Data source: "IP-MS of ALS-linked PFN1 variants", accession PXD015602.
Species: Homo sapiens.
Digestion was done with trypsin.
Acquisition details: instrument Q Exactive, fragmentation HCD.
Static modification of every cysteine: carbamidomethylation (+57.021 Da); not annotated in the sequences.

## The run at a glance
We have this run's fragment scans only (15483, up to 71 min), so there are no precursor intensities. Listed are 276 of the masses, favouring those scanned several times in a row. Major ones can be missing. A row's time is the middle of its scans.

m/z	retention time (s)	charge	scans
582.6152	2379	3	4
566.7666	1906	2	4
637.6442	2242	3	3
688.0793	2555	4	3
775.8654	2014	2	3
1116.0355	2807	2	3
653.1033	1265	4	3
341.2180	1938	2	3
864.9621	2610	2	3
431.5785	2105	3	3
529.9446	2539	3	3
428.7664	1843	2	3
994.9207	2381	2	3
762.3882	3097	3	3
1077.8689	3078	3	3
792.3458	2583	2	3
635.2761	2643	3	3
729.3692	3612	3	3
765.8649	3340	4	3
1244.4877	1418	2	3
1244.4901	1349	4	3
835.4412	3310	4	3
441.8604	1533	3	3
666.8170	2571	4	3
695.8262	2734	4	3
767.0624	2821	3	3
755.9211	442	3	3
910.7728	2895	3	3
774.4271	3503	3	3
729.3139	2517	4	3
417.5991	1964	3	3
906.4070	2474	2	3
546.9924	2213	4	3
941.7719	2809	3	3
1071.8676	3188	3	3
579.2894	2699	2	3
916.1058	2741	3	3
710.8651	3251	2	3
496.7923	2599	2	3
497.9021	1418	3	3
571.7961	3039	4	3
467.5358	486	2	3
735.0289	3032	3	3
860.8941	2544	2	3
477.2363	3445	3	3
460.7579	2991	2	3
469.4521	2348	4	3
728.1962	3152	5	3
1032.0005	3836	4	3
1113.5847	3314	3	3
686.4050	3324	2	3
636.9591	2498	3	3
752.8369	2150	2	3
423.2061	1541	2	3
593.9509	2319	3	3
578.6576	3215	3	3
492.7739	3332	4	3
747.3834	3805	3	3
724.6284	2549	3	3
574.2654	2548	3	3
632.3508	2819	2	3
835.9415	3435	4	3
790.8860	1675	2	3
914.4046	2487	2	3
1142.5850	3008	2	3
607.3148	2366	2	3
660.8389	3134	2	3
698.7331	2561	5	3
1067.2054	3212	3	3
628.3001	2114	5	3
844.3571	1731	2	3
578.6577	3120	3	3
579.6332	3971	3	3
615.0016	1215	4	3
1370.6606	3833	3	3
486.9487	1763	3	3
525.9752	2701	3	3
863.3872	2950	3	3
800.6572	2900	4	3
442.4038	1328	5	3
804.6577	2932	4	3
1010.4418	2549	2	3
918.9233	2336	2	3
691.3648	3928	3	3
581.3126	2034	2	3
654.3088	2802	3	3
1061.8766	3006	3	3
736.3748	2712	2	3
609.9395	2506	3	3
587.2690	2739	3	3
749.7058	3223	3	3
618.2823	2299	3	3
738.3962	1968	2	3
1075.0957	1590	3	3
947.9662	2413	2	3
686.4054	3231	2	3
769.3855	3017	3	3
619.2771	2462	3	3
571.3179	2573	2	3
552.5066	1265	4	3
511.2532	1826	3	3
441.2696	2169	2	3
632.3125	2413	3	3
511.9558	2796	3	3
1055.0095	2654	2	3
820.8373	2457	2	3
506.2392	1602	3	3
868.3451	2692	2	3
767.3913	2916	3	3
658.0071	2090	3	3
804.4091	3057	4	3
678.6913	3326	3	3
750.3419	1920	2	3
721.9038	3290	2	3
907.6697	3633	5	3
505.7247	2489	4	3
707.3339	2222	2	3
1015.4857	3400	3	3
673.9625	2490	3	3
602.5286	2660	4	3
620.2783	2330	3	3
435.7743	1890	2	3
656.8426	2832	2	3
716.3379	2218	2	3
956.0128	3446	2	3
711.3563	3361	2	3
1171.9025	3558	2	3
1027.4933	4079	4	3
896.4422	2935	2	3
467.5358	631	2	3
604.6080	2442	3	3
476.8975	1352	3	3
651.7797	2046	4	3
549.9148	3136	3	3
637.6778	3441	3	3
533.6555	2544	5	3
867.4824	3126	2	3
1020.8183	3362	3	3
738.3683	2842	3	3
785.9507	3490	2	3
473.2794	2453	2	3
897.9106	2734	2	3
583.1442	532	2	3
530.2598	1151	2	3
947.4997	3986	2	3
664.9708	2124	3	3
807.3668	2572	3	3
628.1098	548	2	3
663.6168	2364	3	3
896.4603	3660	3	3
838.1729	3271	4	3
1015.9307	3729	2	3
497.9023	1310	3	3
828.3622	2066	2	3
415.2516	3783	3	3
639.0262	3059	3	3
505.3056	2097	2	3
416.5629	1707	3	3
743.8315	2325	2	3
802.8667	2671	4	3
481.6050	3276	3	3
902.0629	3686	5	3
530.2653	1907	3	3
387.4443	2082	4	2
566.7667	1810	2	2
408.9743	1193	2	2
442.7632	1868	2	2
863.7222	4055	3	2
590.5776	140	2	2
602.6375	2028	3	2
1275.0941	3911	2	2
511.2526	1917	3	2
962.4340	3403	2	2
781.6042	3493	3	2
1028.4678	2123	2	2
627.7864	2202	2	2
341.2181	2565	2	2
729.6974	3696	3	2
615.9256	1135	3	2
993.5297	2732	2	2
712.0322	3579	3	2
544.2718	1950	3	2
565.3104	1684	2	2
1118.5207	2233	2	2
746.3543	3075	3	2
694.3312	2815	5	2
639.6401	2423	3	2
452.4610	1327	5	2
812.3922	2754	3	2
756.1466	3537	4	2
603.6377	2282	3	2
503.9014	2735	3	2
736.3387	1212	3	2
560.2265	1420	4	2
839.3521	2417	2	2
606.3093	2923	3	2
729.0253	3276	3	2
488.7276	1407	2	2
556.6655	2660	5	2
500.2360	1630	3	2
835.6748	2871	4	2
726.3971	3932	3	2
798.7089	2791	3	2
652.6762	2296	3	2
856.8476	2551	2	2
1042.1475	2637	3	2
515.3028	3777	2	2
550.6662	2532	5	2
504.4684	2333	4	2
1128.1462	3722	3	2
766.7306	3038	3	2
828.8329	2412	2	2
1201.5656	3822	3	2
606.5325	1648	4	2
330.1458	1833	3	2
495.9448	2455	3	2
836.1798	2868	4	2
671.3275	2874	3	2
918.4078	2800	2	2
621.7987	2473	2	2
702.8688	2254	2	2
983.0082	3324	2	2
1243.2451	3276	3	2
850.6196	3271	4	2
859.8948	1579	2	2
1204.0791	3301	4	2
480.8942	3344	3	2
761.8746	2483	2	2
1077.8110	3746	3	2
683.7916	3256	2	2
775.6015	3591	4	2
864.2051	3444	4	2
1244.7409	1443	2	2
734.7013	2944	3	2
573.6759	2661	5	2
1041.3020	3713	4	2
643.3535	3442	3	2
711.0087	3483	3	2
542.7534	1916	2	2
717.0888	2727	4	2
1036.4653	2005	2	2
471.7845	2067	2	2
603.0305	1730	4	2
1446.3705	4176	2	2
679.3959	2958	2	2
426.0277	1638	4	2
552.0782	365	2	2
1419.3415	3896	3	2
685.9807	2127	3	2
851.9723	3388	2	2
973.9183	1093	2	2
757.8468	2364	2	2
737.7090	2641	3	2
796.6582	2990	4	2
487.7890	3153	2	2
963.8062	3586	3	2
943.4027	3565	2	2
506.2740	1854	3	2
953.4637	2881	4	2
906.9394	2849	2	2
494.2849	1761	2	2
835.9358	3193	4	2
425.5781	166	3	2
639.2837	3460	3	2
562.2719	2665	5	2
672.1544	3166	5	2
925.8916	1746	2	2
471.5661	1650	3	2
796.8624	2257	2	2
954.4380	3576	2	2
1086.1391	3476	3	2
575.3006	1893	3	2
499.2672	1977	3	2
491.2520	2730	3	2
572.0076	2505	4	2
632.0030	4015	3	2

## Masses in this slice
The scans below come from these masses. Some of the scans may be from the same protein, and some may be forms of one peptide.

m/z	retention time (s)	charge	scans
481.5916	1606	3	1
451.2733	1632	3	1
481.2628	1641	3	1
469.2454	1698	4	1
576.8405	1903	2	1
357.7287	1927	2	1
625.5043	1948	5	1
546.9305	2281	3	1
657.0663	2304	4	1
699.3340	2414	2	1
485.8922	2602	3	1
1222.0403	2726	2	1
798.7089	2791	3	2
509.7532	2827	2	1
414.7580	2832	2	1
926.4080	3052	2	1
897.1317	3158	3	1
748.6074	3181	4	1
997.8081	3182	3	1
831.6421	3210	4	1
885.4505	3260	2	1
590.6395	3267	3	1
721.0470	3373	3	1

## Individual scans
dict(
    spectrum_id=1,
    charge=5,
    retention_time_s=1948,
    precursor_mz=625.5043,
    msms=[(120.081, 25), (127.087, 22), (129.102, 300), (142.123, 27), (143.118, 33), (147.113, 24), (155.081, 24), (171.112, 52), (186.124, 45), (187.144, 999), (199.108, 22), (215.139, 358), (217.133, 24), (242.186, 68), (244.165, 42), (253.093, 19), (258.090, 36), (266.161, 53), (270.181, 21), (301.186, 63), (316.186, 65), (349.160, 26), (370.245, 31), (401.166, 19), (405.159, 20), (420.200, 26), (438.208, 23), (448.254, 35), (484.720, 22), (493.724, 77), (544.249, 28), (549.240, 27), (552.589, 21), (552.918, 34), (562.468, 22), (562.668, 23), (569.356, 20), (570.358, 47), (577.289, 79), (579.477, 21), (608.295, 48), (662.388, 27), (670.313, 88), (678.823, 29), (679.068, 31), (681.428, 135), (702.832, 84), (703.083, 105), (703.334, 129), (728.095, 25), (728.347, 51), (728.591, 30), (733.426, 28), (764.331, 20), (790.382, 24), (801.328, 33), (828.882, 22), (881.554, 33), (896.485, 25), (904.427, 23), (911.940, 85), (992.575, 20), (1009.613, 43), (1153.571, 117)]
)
Fragment matches:
y1+	147.113
y2+	244.165
y3+	301.186
y4+	448.254
y6+	662.388
y7+	733.426
y8+	896.485
y10+	1153.571
y10++	577.289
y15++	911.940
y15+++	608.295
y24+++	904.427
y25^5	562.468
b2+	215.139
b3+	316.186
y1-H2O+	129.102
a2+	187.144
internal PG-CO	127.087
internal PG	155.081
internal TP-CO	171.112
internal GK	186.124
internal TP	199.108
internal HD	253.093
internal PC	258.090
internal HK	266.161
internal PGGH	349.160
internal PFC	405.159
internal PGGHA	420.200
internal HDGK	438.208
internal PGGHAE	549.240
internal PFCHK	670.313
immonium F	120.081
y25^5 isotope	562.668
Best match: TLTPGGHAEHDGKPFCHKPCYATLFGPK, 90%
Source protein: Cysteine-rich protein 2 (CRIP2, P52943)

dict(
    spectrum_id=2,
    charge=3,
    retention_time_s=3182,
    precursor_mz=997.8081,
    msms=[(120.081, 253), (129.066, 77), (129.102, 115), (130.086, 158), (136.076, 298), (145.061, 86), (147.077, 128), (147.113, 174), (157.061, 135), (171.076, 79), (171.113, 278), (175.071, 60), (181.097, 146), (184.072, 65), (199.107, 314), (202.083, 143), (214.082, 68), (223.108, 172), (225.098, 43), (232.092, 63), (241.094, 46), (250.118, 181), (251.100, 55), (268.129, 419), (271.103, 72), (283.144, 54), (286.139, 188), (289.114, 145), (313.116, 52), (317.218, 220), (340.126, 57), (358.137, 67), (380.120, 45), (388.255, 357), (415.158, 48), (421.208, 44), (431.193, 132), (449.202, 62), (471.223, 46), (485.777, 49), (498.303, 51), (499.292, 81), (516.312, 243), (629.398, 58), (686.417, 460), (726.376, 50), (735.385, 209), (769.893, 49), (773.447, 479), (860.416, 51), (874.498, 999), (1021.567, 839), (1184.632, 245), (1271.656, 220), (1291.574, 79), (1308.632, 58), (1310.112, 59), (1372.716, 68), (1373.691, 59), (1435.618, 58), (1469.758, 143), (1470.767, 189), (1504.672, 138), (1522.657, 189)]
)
Fragment matches:
y1+	147.113
y3+	317.218
y4+	388.255
y5+	516.312
y6+	629.398
y7+	686.417
y8+	773.447
y9+	874.498
y10+	1021.567
y11+	1184.632
y12+	1271.656
y13+	1372.716
y14+	1469.758
y14++	735.385
y26++	1308.632
b2+	175.071
b3+	232.092
b4+	289.114
b14+	1291.574
b16+	1435.618
b17+	1522.657
y1-H2O+	129.102
y1-NH3+	130.086
y5-NH3+	499.292
y14-H2O++	726.376
y15-H2O++	769.893
b2-H2O+	157.061
b3-H2O+	214.082
b4-H2O+	271.103
b5-H2O+	358.137
b6-H2O+	415.158
a2+	147.077
internal AG	129.066
internal SG	145.061
internal GL	171.113
internal PT-H2O	181.097
internal SGG-H2O	184.072
internal PT	199.107
internal SGG	202.083
internal YS-CO	223.108
internal SH	225.098
internal YS	251.100
internal SPT-H2O	268.129
internal SPT	286.139
internal PTSY	449.202
immonium F	120.081
immonium Y	136.076
y14+ isotope	1470.767
Best match: SSGGSGGGPLSHFYSGSPTSYFTSGLQAGLK, 99%
Source protein: Isoform 2 of Ribonucleoprotein PTB-binding 1 (RAVER1, Q8IY67-2)

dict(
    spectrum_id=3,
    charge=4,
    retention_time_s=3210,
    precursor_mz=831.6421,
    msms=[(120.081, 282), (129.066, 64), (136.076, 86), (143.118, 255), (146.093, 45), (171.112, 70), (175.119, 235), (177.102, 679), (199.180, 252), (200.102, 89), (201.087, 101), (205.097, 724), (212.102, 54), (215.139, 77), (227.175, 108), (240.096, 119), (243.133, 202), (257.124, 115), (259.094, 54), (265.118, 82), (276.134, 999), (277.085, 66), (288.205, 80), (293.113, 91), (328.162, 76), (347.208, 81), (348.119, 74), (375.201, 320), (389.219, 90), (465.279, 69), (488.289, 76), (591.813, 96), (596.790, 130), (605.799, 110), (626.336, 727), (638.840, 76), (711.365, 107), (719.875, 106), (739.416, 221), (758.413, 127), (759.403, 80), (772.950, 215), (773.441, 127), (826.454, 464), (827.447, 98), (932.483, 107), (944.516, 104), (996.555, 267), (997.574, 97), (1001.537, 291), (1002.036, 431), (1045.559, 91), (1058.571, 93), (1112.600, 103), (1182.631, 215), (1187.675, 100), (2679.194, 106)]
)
Fragment matches:
y1+	175.119
y2+	288.205
y6+	626.336
y7+	739.416
y8+	826.454
y10+	996.555
y12+	1182.631
y12++	591.813
y14++	719.875
b2+	205.097
b3+	276.134
b4+	375.201
b5+	488.289
y14-NH3++	711.365
a2+	177.102
a4+	347.208
internal AV-CO	143.118
internal AV	171.112
internal AQ	200.102
internal AE	201.087
internal LE-CO	215.139
internal LE	243.133
internal QQ	257.124
internal EE	259.094
internal EY-CO	265.118
internal EM(+15.99)	277.085
internal EY	293.113
internal AQQ	328.162
internal AEM(+15.99)	348.119
immonium F	120.081
immonium Y	136.076
Best match: GFAVLEYETAEM(+15.99)AEEAQQQADGLSLGGSHLR, 90%
Source protein: Isoform 2 of Ribonucleoprotein PTB-binding 1 (RAVER1, Q8IY67-2) (or a close relative)

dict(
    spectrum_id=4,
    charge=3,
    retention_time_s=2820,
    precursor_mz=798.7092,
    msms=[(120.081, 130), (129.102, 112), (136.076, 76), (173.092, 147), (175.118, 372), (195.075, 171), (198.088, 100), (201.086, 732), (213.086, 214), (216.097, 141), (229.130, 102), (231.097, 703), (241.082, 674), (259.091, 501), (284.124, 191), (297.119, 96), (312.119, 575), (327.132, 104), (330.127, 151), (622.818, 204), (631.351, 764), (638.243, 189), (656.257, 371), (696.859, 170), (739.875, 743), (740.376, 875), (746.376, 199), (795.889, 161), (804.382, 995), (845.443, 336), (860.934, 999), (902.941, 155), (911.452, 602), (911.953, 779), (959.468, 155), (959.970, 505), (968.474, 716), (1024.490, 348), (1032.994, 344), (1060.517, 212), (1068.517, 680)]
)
Fragment matches:
y1+	175.118
y6+	631.351
y7+	746.376
y8+	845.443
y11++	622.818
y13++	739.875
y14++	804.382
y15++	860.934
y16++	911.452
y17++	968.474
y18++	1032.994
y19++	1068.517
b2+	259.091
b3+	330.127
y2-NH3+	229.130
y16-NH3++	902.941
y17-H2O++	959.468
y17-NH3++	959.970
y18-NH3++	1024.490
b2-H2O+	241.082
b3-H2O+	312.119
a2+	231.097
internal EA-CO	173.092
internal NT-H2O	198.088
internal EA	201.086
internal NT	216.097
immonium F	120.081
y13++ isotope	740.376
y16++ isotope	911.953
Best match: EEAENTLQ(+0.98)SFRQDVDNASLAR, 98%
Source protein: Vimentin (VIM, P08670)

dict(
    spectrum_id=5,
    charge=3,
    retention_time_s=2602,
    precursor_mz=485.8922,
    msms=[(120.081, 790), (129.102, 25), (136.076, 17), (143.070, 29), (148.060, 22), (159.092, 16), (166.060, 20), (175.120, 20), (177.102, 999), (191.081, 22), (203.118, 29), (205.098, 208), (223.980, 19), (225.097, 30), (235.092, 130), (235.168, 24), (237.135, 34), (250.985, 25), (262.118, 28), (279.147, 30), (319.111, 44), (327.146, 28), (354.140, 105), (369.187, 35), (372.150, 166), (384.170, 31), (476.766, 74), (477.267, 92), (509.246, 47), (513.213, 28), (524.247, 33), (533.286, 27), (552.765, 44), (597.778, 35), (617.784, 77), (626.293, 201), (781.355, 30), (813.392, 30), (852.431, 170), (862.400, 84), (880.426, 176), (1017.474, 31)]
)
Fragment matches: -
Best match: not identified

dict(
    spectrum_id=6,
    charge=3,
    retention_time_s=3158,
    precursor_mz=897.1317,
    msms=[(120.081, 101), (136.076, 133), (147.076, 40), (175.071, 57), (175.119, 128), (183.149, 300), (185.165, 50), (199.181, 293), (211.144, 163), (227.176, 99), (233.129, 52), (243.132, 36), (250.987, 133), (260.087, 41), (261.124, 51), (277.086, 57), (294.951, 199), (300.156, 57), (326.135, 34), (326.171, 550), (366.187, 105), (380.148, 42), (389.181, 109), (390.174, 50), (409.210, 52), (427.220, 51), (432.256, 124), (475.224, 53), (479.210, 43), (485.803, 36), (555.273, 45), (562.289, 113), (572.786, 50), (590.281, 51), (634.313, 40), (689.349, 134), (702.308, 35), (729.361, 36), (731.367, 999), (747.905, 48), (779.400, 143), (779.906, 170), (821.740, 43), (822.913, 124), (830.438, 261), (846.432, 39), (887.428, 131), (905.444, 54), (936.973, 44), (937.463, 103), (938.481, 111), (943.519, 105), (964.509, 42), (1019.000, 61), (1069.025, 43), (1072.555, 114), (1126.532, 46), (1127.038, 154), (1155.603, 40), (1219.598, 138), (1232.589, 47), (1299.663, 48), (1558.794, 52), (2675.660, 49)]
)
Fragment matches:
y1+	175.119
y3+	432.256
y5+	634.313
y6+	731.367
y6++	366.187
y7+	830.438
y8+	943.519
y9+	1072.555
y10+	1219.598
y14++	779.400
y15++	822.913
y16++	887.428
y17++	936.973
y19++	1069.025
y20++	1126.532
b2+	227.176
b12+	1299.663
y10-CH4SO+	1155.603
a2+	199.181
internal LP-CO	183.149
internal LP	211.144
internal EL	243.132
internal M(+15.99)E	277.086
internal PLD	326.171
internal PLDT	427.220
internal DTYV	479.210
internal PLDTY	590.281
internal PLDTYV	689.349
immonium Y	136.076
y14++ isotope	779.906
y20++ isotope	1127.038
Best match: LLPLDTYVESPAAVM(+15.99)ELVPSDKER isolated at M+1, 99%
Source protein: Fucose mutarotase (FUOM, A2VDF0)

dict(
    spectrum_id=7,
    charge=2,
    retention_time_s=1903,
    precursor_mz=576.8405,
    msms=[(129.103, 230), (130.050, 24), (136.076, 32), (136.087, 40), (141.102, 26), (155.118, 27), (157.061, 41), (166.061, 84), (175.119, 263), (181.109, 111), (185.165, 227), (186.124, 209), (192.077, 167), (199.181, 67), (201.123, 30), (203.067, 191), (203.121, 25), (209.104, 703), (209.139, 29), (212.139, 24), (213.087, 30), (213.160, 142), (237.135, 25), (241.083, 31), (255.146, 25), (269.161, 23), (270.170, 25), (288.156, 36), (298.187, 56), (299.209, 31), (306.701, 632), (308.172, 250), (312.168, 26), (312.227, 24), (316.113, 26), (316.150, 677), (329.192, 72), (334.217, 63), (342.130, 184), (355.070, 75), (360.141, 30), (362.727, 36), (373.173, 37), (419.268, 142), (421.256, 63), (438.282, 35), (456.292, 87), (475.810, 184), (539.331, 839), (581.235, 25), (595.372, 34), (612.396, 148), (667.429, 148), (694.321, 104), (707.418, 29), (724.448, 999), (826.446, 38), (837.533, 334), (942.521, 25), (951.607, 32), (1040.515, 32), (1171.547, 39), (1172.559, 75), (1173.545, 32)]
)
Fragment matches:
y1+	175.119
y3+	329.192
y5+	539.331
y5++	270.170
y6+	667.429
y6++	334.217
y7+	724.448
y7++	362.727
y8+	837.533
y8++	419.268
y9++	475.810
b2+	203.067
b3+	316.150
y2-NH3+	255.146
y3-NH3+	312.168
y7-NH3+	707.418
a3+	288.156
internal GK	186.124
internal LGK	299.209
Best match: SDLLGKPLGPR, 99%
Source protein: Isoform 2 of Ribonucleoprotein PTB-binding 1 (RAVER1, Q8IY67-2) (or a close relative)

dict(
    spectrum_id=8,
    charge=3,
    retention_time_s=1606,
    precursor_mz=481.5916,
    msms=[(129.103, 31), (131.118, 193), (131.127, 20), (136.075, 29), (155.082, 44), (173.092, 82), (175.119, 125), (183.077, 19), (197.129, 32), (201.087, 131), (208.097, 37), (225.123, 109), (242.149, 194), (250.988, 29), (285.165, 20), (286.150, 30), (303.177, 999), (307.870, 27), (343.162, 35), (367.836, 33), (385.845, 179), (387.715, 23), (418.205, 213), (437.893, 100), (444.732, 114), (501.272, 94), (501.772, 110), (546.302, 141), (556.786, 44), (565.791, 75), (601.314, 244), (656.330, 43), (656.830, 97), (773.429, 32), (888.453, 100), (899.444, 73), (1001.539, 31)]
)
Fragment matches:
y1+	175.119
y2+	303.177
y3+	418.205
y4+	546.302
y6+	773.429
y7+	888.453
y7++	444.732
y8+	1001.539
y8++	501.272
y9++	565.791
y10++	601.314
b2+	242.149
y2-H2O+	285.165
y2-NH3+	286.150
y9-H2O++	556.786
y11-H2O++	656.330
y11-NH3++	656.830
b2-NH3+	225.123
internal AE-CO	173.092
internal AE-H2O	183.077
internal AE	201.087
internal IDN	343.162
y8++ isotope	501.772
Best match: LQAEIDNIKN(+0.98)QR, 98%
Source protein: Keratin, type II cytoskeletal 7 (KRT7, P08729) (or a close relative)

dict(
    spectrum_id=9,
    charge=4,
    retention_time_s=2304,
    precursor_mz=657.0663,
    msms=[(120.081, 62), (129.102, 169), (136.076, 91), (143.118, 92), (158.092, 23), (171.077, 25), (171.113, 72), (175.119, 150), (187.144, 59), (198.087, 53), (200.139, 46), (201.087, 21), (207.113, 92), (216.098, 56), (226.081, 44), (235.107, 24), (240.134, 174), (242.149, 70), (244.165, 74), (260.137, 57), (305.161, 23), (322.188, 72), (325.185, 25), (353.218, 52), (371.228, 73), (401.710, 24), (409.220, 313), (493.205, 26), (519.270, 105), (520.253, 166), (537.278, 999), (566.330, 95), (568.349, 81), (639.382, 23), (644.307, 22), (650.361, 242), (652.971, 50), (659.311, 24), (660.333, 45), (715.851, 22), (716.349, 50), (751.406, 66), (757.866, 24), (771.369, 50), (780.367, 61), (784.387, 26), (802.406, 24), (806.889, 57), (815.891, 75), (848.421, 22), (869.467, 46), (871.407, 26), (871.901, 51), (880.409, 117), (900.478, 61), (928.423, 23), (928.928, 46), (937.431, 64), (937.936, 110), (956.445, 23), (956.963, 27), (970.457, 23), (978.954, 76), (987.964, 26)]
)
Fragment matches:
y1+	175.119
y2+	322.188
y3+	409.220
y4+	537.278
y5+	650.361
y6+	751.406
b3+	371.228
b11++	715.851
b12++	780.367
b13++	815.891
b14++	880.409
b15++	937.936
b16+++	659.311
y1-NH3+	158.092
y2-NH3+	305.161
y4-H2O+	519.270
y4-NH3+	520.253
y4-H2O++	260.137
y7-H2O+	848.421
b2-H2O+	240.134
b3-H2O+	353.218
b12-H2O++	771.369
b13-H2O++	806.889
b14-H2O++	871.407
b14-NH3++	871.901
b15-H2O++	928.928
internal QS-H2O	198.087
internal EA	201.087
internal SF-CO	207.113
internal QS	216.098
internal SF	235.107
internal LQ	242.149
immonium F	120.081
Best match: EKLQEEM(+15.99)LQREEAEN(+0.98)TLQSFR, 35%
Source protein: Vimentin (VIM, P08670), if the peptide is right

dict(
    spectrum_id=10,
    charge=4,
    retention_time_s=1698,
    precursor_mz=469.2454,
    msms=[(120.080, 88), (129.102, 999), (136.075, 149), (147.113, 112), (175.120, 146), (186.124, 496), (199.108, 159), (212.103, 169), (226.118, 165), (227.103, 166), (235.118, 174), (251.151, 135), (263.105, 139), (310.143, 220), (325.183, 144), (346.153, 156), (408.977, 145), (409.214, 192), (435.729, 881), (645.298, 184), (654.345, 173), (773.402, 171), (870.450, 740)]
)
Fragment matches:
y1+	147.113
y2+	310.143
y3+	409.214
y6+	773.402
y7+	870.450
y7++	435.729
b2+	235.118
y1-H2O+	129.102
b3-H2O+	346.153
b6-H2O+	645.298
internal PE-CO	199.108
internal PN	212.103
internal PE	227.103
internal LH	251.151
internal VM(+31.99)	263.105
internal PELADK	654.345
Best match: HPELADKNVPNLHVM(+31.99)K, 40%
Source protein: Small ribosomal subunit protein eS10 (RPS10, P46783) (or a close relative), if the peptide is right

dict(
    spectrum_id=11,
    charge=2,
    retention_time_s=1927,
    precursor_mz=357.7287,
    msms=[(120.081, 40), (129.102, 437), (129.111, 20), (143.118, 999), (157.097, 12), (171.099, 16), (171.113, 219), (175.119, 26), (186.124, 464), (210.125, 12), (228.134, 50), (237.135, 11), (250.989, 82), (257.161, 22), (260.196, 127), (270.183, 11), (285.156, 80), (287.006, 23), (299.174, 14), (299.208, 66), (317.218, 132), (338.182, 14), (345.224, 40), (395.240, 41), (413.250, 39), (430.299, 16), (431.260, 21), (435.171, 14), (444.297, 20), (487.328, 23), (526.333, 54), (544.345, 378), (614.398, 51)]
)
Fragment matches:
y2+	260.196
y3+	317.218
y4+	430.299
y5+	487.328
y6+	544.345
b2+	171.113
b3+	228.134
b4+	285.156
y3-H2O+	299.208
b3-H2O+	210.125
a2+	143.118
a4+	257.161
internal VG-CO	129.102
internal VG	157.097
internal GK	186.124
Best match: AVGGLGKL, 99%
Source protein: Dermcidin (DCD, P81605)

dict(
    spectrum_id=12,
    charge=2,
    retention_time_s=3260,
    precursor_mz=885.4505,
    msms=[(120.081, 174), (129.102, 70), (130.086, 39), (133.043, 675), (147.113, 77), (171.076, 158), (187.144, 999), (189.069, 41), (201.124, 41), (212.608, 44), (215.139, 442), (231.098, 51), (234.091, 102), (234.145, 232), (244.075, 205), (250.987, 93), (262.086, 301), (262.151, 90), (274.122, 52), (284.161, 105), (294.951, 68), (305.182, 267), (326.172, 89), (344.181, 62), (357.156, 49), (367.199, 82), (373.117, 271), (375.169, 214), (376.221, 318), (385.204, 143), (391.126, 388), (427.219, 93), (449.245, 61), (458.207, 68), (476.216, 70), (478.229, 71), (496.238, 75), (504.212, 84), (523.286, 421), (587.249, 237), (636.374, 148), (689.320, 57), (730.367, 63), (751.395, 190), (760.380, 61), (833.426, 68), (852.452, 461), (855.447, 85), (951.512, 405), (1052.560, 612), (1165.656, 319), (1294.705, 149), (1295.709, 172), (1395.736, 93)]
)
Fragment matches:
y1+	147.113
y2+	234.145
y3+	305.182
y4+	376.221
y5+	523.286
y6+	636.374
y7+	751.395
y8+	852.452
y9+	951.512
y10+	1052.560
y11+	1165.656
y13+	1395.736
b2+	215.139
b3+	375.169
b4+	476.216
y1-H2O+	129.102
y1-NH3+	130.086
b3-H2O+	357.156
b4-H2O+	458.207
b5-H2O+	587.249
a2+	187.144
internal TV	201.124
internal TE	231.098
internal CT-CO	234.091
internal CT-H2O	244.075
internal CT	262.086
internal LC	274.122
internal TEL-H2O	326.172
internal TEL	344.181
internal CTE-H2O	373.117
internal CTE	391.126
internal LCTE	504.212
immonium F	120.081
immonium C(cam)	133.043
Best match: TLCTELTVTDIFAASK, 99%
Source protein: Interleukin-4 (IL4, P05112)

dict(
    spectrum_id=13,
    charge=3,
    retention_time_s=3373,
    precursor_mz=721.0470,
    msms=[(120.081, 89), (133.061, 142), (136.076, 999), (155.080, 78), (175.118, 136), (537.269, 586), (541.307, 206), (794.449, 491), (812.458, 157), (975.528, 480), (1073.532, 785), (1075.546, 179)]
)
Fragment matches:
y1+	175.118
y9+	1073.532
y9++	537.269
b5+	541.307
b8+	812.458
b9+	975.528
b2-NH3++	120.081
b8-H2O+	794.449
immonium Y	136.076
Best match: RVGDLLASYIPEDEALMLR, 90%
Source protein: Sodium channel modifier 1 (SCNM1, Q9BWG6)

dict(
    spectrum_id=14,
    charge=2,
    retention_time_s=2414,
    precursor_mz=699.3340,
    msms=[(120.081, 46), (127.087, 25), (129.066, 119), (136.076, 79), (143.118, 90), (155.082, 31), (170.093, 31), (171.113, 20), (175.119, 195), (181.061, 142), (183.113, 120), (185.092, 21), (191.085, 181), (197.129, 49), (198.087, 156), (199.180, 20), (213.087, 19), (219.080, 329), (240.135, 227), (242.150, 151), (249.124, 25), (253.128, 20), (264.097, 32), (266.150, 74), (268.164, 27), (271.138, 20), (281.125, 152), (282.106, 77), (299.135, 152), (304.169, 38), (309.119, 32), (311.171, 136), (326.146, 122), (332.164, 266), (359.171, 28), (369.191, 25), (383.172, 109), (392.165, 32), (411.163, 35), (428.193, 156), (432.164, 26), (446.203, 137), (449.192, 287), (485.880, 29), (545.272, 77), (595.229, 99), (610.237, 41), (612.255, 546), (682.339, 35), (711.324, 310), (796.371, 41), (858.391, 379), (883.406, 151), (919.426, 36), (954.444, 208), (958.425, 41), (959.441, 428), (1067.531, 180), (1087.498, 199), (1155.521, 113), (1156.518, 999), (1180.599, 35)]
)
Fragment matches: -
Best match: unassigned

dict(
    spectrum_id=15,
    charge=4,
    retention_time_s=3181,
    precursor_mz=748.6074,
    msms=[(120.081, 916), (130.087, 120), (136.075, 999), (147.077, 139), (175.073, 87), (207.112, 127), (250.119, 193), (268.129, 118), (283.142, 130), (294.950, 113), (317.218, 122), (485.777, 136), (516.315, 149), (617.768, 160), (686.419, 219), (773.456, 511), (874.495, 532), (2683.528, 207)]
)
Same neutral mass as scan 2, at another charge and at about the same time. Shared peaks include scan 2's b2+, y3+, y5+, y7+, y8+ and y9+.
Fragment matches:
y3+	317.218
y5+	516.315
y7+	686.419
y8+	773.456
y9+	874.495
b2+	175.073
y1-NH3+	130.087
a2+	147.077
immonium F	120.081
immonium Y	136.075
Best match: SSGGSGGGPLSHFYSGSPTSYFTSGLQAGLK, 60%
Source protein: Isoform 2 of Ribonucleoprotein PTB-binding 1 (RAVER1, Q8IY67-2), if the peptide is right

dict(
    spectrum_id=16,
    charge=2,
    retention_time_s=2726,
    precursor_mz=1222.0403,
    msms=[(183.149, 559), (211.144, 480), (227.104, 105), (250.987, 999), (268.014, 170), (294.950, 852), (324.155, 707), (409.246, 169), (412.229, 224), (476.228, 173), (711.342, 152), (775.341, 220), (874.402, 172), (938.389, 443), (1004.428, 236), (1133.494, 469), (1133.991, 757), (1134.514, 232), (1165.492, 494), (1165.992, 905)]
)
Fragment matches:
y4+	476.228
y7+	775.341
y21++	1165.492
b2+	211.144
y4-CH4SO+	412.229
y7-CH4SO+	711.342
y8-CH4SO+	874.402
y21-CH4SO++	1133.494
a2+	183.149
internal PPE	324.155
y21-CH4SO++ isotope	1133.991
y21++ isotope	1165.992
Best match: LPPEPGLSDSYSFDYPSDM(+15.99)GPR, 60%
Source protein: Isoform 2 of Ribonucleoprotein PTB-binding 1 (RAVER1, Q8IY67-2), if the peptide is right

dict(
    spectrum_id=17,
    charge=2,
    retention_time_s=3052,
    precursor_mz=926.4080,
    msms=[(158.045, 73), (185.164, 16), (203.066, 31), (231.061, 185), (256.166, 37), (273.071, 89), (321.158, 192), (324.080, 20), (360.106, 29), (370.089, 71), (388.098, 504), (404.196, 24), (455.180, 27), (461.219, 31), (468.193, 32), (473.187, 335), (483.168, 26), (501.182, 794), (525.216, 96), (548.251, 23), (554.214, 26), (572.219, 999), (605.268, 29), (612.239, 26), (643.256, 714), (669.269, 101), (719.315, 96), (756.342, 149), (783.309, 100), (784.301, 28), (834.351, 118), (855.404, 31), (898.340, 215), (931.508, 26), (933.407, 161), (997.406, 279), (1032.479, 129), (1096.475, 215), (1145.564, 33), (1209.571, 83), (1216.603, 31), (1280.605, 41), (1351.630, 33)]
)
Fragment matches:
y9+	997.406
y10+	1096.475
y11+	1209.571
y12+	1280.605
b5+	572.219
b6+	643.256
b7+	756.342
b8+	855.404
y9-CH4SO+	933.407
y10-CH4SO+	1032.479
y11-CH4SO+	1145.564
y12-CH4SO+	1216.603
b5-H2O+	554.214
internal DD-CO	203.066
internal DD	231.061
Best match: (+26.02)-DDDTVALVIDNGSGM(+15.99)CK, 15%; or (+26.02)-DDDTAVLVIDNGSGM(+15.99)CK, 10%
These differ by one swap of neighbours.

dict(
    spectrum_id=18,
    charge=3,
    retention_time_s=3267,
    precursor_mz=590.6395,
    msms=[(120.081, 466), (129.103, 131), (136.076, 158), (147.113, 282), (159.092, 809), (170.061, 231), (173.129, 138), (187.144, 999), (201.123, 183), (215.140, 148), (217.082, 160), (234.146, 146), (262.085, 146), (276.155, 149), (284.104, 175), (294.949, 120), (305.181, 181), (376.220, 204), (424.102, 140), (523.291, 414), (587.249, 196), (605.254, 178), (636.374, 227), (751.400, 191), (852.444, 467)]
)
Same neutral mass as scan 12, at another charge and at about the same time. Shared peaks include that scan's y1+, y2+, y3+, y4+, y5+, y6+, y7+ and y8+.
Fragment matches:
y1+	147.113
y2+	234.146
y3+	305.181
y4+	376.220
y5+	523.291
y6+	636.374
y7+	751.400
y8+	852.444
b2+	215.140
b5+	605.254
y1-H2O+	129.103
b5-H2O+	587.249
a2+	187.144
internal TV-CO	173.129
internal TV	201.123
internal TD	217.082
internal CT	262.085
immonium F	120.081
Best match: TLCTELTVTDIFAASK, 99%
Source protein: Interleukin-4 (IL4, P05112)

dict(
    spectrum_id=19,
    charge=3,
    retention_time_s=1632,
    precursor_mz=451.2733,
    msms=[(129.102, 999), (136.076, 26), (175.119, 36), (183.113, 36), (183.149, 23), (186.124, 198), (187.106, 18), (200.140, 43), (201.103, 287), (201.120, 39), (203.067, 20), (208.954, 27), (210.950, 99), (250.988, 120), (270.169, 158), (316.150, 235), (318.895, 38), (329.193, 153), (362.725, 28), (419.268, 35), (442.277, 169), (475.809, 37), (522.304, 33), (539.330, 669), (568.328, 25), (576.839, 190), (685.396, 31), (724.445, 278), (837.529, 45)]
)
Relative to scan 7, this peptide measures about 199.13 Da heavier. The peaks in common include that scan's y3+, y5+, y5++, y7+, y7++, y8+, y8++ and y9++.
Fragment matches:
y1+	175.119
y3+	329.193
y4+	442.277
y5+	539.330
y5++	270.169
y7+	724.445
y7++	362.725
y8+	837.529
y8++	419.268
y9++	475.809
y11++	576.839
b2+	200.140
y5-NH3+	522.304
y11-NH3++	568.328
b2-NH3+	183.113
internal GK	186.124
internal SD	203.067
internal SDL	316.150
Best match: AKSDLLGKPLGPR, 99%
Source protein: Isoform 2 of Ribonucleoprotein PTB-binding 1 (RAVER1, Q8IY67-2) (or a close relative)

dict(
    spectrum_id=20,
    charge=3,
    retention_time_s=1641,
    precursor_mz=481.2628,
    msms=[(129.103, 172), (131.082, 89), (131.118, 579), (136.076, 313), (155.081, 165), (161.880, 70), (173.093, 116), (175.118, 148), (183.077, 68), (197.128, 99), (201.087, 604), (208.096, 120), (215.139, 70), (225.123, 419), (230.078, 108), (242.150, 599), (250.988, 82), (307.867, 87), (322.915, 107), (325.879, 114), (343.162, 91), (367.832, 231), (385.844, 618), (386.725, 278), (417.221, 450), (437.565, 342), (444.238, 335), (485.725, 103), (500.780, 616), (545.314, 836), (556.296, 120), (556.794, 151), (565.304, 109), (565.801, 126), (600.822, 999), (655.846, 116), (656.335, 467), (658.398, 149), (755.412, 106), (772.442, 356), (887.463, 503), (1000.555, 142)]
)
Relative to scan 8, the neutral mass is about 0.99 Da lighter. The peaks in common include scan 8's b2+ and y1+. Shifted by that mass, divided by the ion's charge: scan 8's y3+ to 417.221, y4+ to 545.314, y6+ to 772.442, y7+ to 887.463, y7++ to 444.238.
Fragment matches:
y1+	175.118
y3+	417.221
y4+	545.314
y5+	658.398
y6+	772.442
y6++	386.725
y7+	887.463
y7++	444.238
y8+	1000.555
y8++	500.780
y9++	565.304
y10++	600.822
b2+	242.150
y6-NH3+	755.412
y9-H2O++	556.296
y9-NH3++	556.794
y11-H2O++	655.846
y11-NH3++	656.335
b2-NH3+	225.123
internal AE-CO	173.093
internal AE-H2O	183.077
internal AE	201.087
internal DN	230.078
internal IDN	343.162
y9++ isotope	565.801
Best match: LQAEIDNIKNQR, 99%
Source protein: Keratin, type II cytoskeletal 7 (KRT7, P08729) (or a close relative)

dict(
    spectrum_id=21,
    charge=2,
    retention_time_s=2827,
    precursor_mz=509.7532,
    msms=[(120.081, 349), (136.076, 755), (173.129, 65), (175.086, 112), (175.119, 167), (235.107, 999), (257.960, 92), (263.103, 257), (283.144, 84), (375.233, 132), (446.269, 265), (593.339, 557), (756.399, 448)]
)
Fragment matches:
y1+	175.119
y3+	375.233
y4+	446.269
y5+	593.339
y6+	756.399
b2+	263.103
a2+	235.107
immonium F	120.081
immonium Y	136.076
Best match: DFYFASIR, 99%
Source protein: Mitochondrial ribosome and complex I assembly factor AltMIEF1 (MIEF1, L0R8F8)

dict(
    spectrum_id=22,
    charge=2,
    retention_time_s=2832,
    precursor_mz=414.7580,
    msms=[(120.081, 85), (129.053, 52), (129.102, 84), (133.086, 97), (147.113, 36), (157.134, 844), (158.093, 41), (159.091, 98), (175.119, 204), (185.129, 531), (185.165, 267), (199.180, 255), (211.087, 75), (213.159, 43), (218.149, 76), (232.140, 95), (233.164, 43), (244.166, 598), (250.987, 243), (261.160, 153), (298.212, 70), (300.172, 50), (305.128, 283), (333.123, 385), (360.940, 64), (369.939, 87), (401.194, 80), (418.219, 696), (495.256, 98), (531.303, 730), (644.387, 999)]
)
Fragment matches:
y1+	175.119
y2+	232.140
y3+	418.219
y4+	531.303
y5+	644.387
b2+	185.129
b3+	298.212
y1-NH3+	158.093
y3-NH3+	401.194
a2+	157.134
internal LW	300.172
immonium W	159.091
Best match: ALLLWGR, 99%
Source protein: Heat shock protein 75 kDa, mitochondrial (TRAP1, Q12931)

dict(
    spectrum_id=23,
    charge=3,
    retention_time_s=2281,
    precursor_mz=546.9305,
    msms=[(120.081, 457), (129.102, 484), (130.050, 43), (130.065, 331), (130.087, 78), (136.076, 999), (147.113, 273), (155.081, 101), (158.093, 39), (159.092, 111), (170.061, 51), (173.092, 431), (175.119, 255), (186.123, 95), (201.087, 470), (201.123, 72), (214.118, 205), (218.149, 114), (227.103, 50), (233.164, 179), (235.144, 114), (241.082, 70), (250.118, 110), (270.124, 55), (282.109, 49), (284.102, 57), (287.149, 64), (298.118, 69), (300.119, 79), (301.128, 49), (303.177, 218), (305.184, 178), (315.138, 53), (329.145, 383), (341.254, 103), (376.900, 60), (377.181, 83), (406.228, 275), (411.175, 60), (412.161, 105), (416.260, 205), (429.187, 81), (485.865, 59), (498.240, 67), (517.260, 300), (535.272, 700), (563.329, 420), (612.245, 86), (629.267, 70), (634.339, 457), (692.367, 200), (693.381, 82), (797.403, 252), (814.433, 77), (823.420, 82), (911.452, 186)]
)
Fragment matches:
y1+	147.113
y2+	218.149
y3+	305.184
y4+	406.228
y5+	535.272
y6+	634.339
y7+	797.403
y8+	911.452
b2+	201.087
b3+	329.145
b5+	629.267
y1-H2O+	129.102
y1-NH3+	130.087
y2-NH3+	201.123
y5-H2O+	517.260
b5-NH3+	612.245
a2+	173.092
internal NV-CO	186.123
internal NV	214.118
internal WN	301.128
internal VNY	377.181
internal QWN	429.187
immonium Y	136.076
immonium W	159.092
Best match: AEQWNVNYVETSAK, 99%
Source protein: Ras-related protein Ral-A (RALA, P11233)
Further peaks fit a co-eluting peptide: KLVSQEEMEFIQR (3+, m/z 546.28): y1+ 175.119, y2+ 303.177, b3+ 341.254, y3+ 416.260, y4+ 563.329, b7+ 814.433

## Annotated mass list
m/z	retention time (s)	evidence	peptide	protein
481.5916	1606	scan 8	LQAEIDNIKN(+0.98)QR	KRT7 (or a close relative)
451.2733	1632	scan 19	AKSDLLGKPLGPR	RAVER1 (or a close relative)
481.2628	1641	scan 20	LQAEIDNIKNQR	KRT7 (or a close relative)
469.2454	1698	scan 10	HPELADKNVPNLHVM(+31.99)K (only a guess)	RPS10 (or a close relative), if the peptide is right
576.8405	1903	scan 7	SDLLGKPLGPR	RAVER1 (or a close relative)
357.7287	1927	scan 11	AVGGLGKL	DCD
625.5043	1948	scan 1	TLTPGGHAEHDGKPFCHKPCYATLFGPK	CRIP2
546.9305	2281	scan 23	AEQWNVNYVETSAK	RALA
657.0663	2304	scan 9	EKLQEEM(+15.99)LQREEAEN(+0.98)TLQSFR (only a guess)	VIM, if the peptide is right
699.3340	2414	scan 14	unlabelled	-
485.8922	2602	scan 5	unlabelled	-
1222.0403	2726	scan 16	LPPEPGLSDSYSFDYPSDM(+15.99)GPR (uncertain)	RAVER1, if the peptide is right
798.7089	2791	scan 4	EEAENTLQ(+0.98)SFRQDVDNASLAR	VIM
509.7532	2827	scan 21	DFYFASIR	MIEF1
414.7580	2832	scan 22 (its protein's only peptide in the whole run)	ALLLWGR	TRAP1 (rests on one peptide)
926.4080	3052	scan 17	(+26.02)-DDDTVALVIDNGSGM(+15.99)CK (only a guess)	-
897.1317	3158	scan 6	LLPLDTYVESPAAVM(+15.99)ELVPSDKER isolated at M+1	FUOM
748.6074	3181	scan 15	SSGGSGGGPLSHFYSGSPTSYFTSGLQAGLK (uncertain)	RAVER1, if the peptide is right
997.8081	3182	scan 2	SSGGSGGGPLSHFYSGSPTSYFTSGLQAGLK	RAVER1
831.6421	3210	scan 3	GFAVLEYETAEM(+15.99)AEEAQQQADGLSLGGSHLR	RAVER1 (or a close relative)
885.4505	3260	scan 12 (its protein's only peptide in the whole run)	TLCTELTVTDIFAASK	IL4 (rests on one peptide)
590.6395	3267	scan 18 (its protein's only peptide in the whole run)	TLCTELTVTDIFAASK	IL4 (rests on one peptide)
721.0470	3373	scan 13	RVGDLLASYIPEDEALMLR	SCNM1

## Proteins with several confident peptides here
- Scans 2, 3, 7 and 19: 4 peptides of Isoform 2 of Ribonucleoprotein PTB-binding 1 (RAVER1, Q8IY67-2). These scans cover residues 189-201, 263-293 and 627-657 of its 739 residues. 3 of the peptides could also come from a close relative. Scans 15 and 16 may belong here too.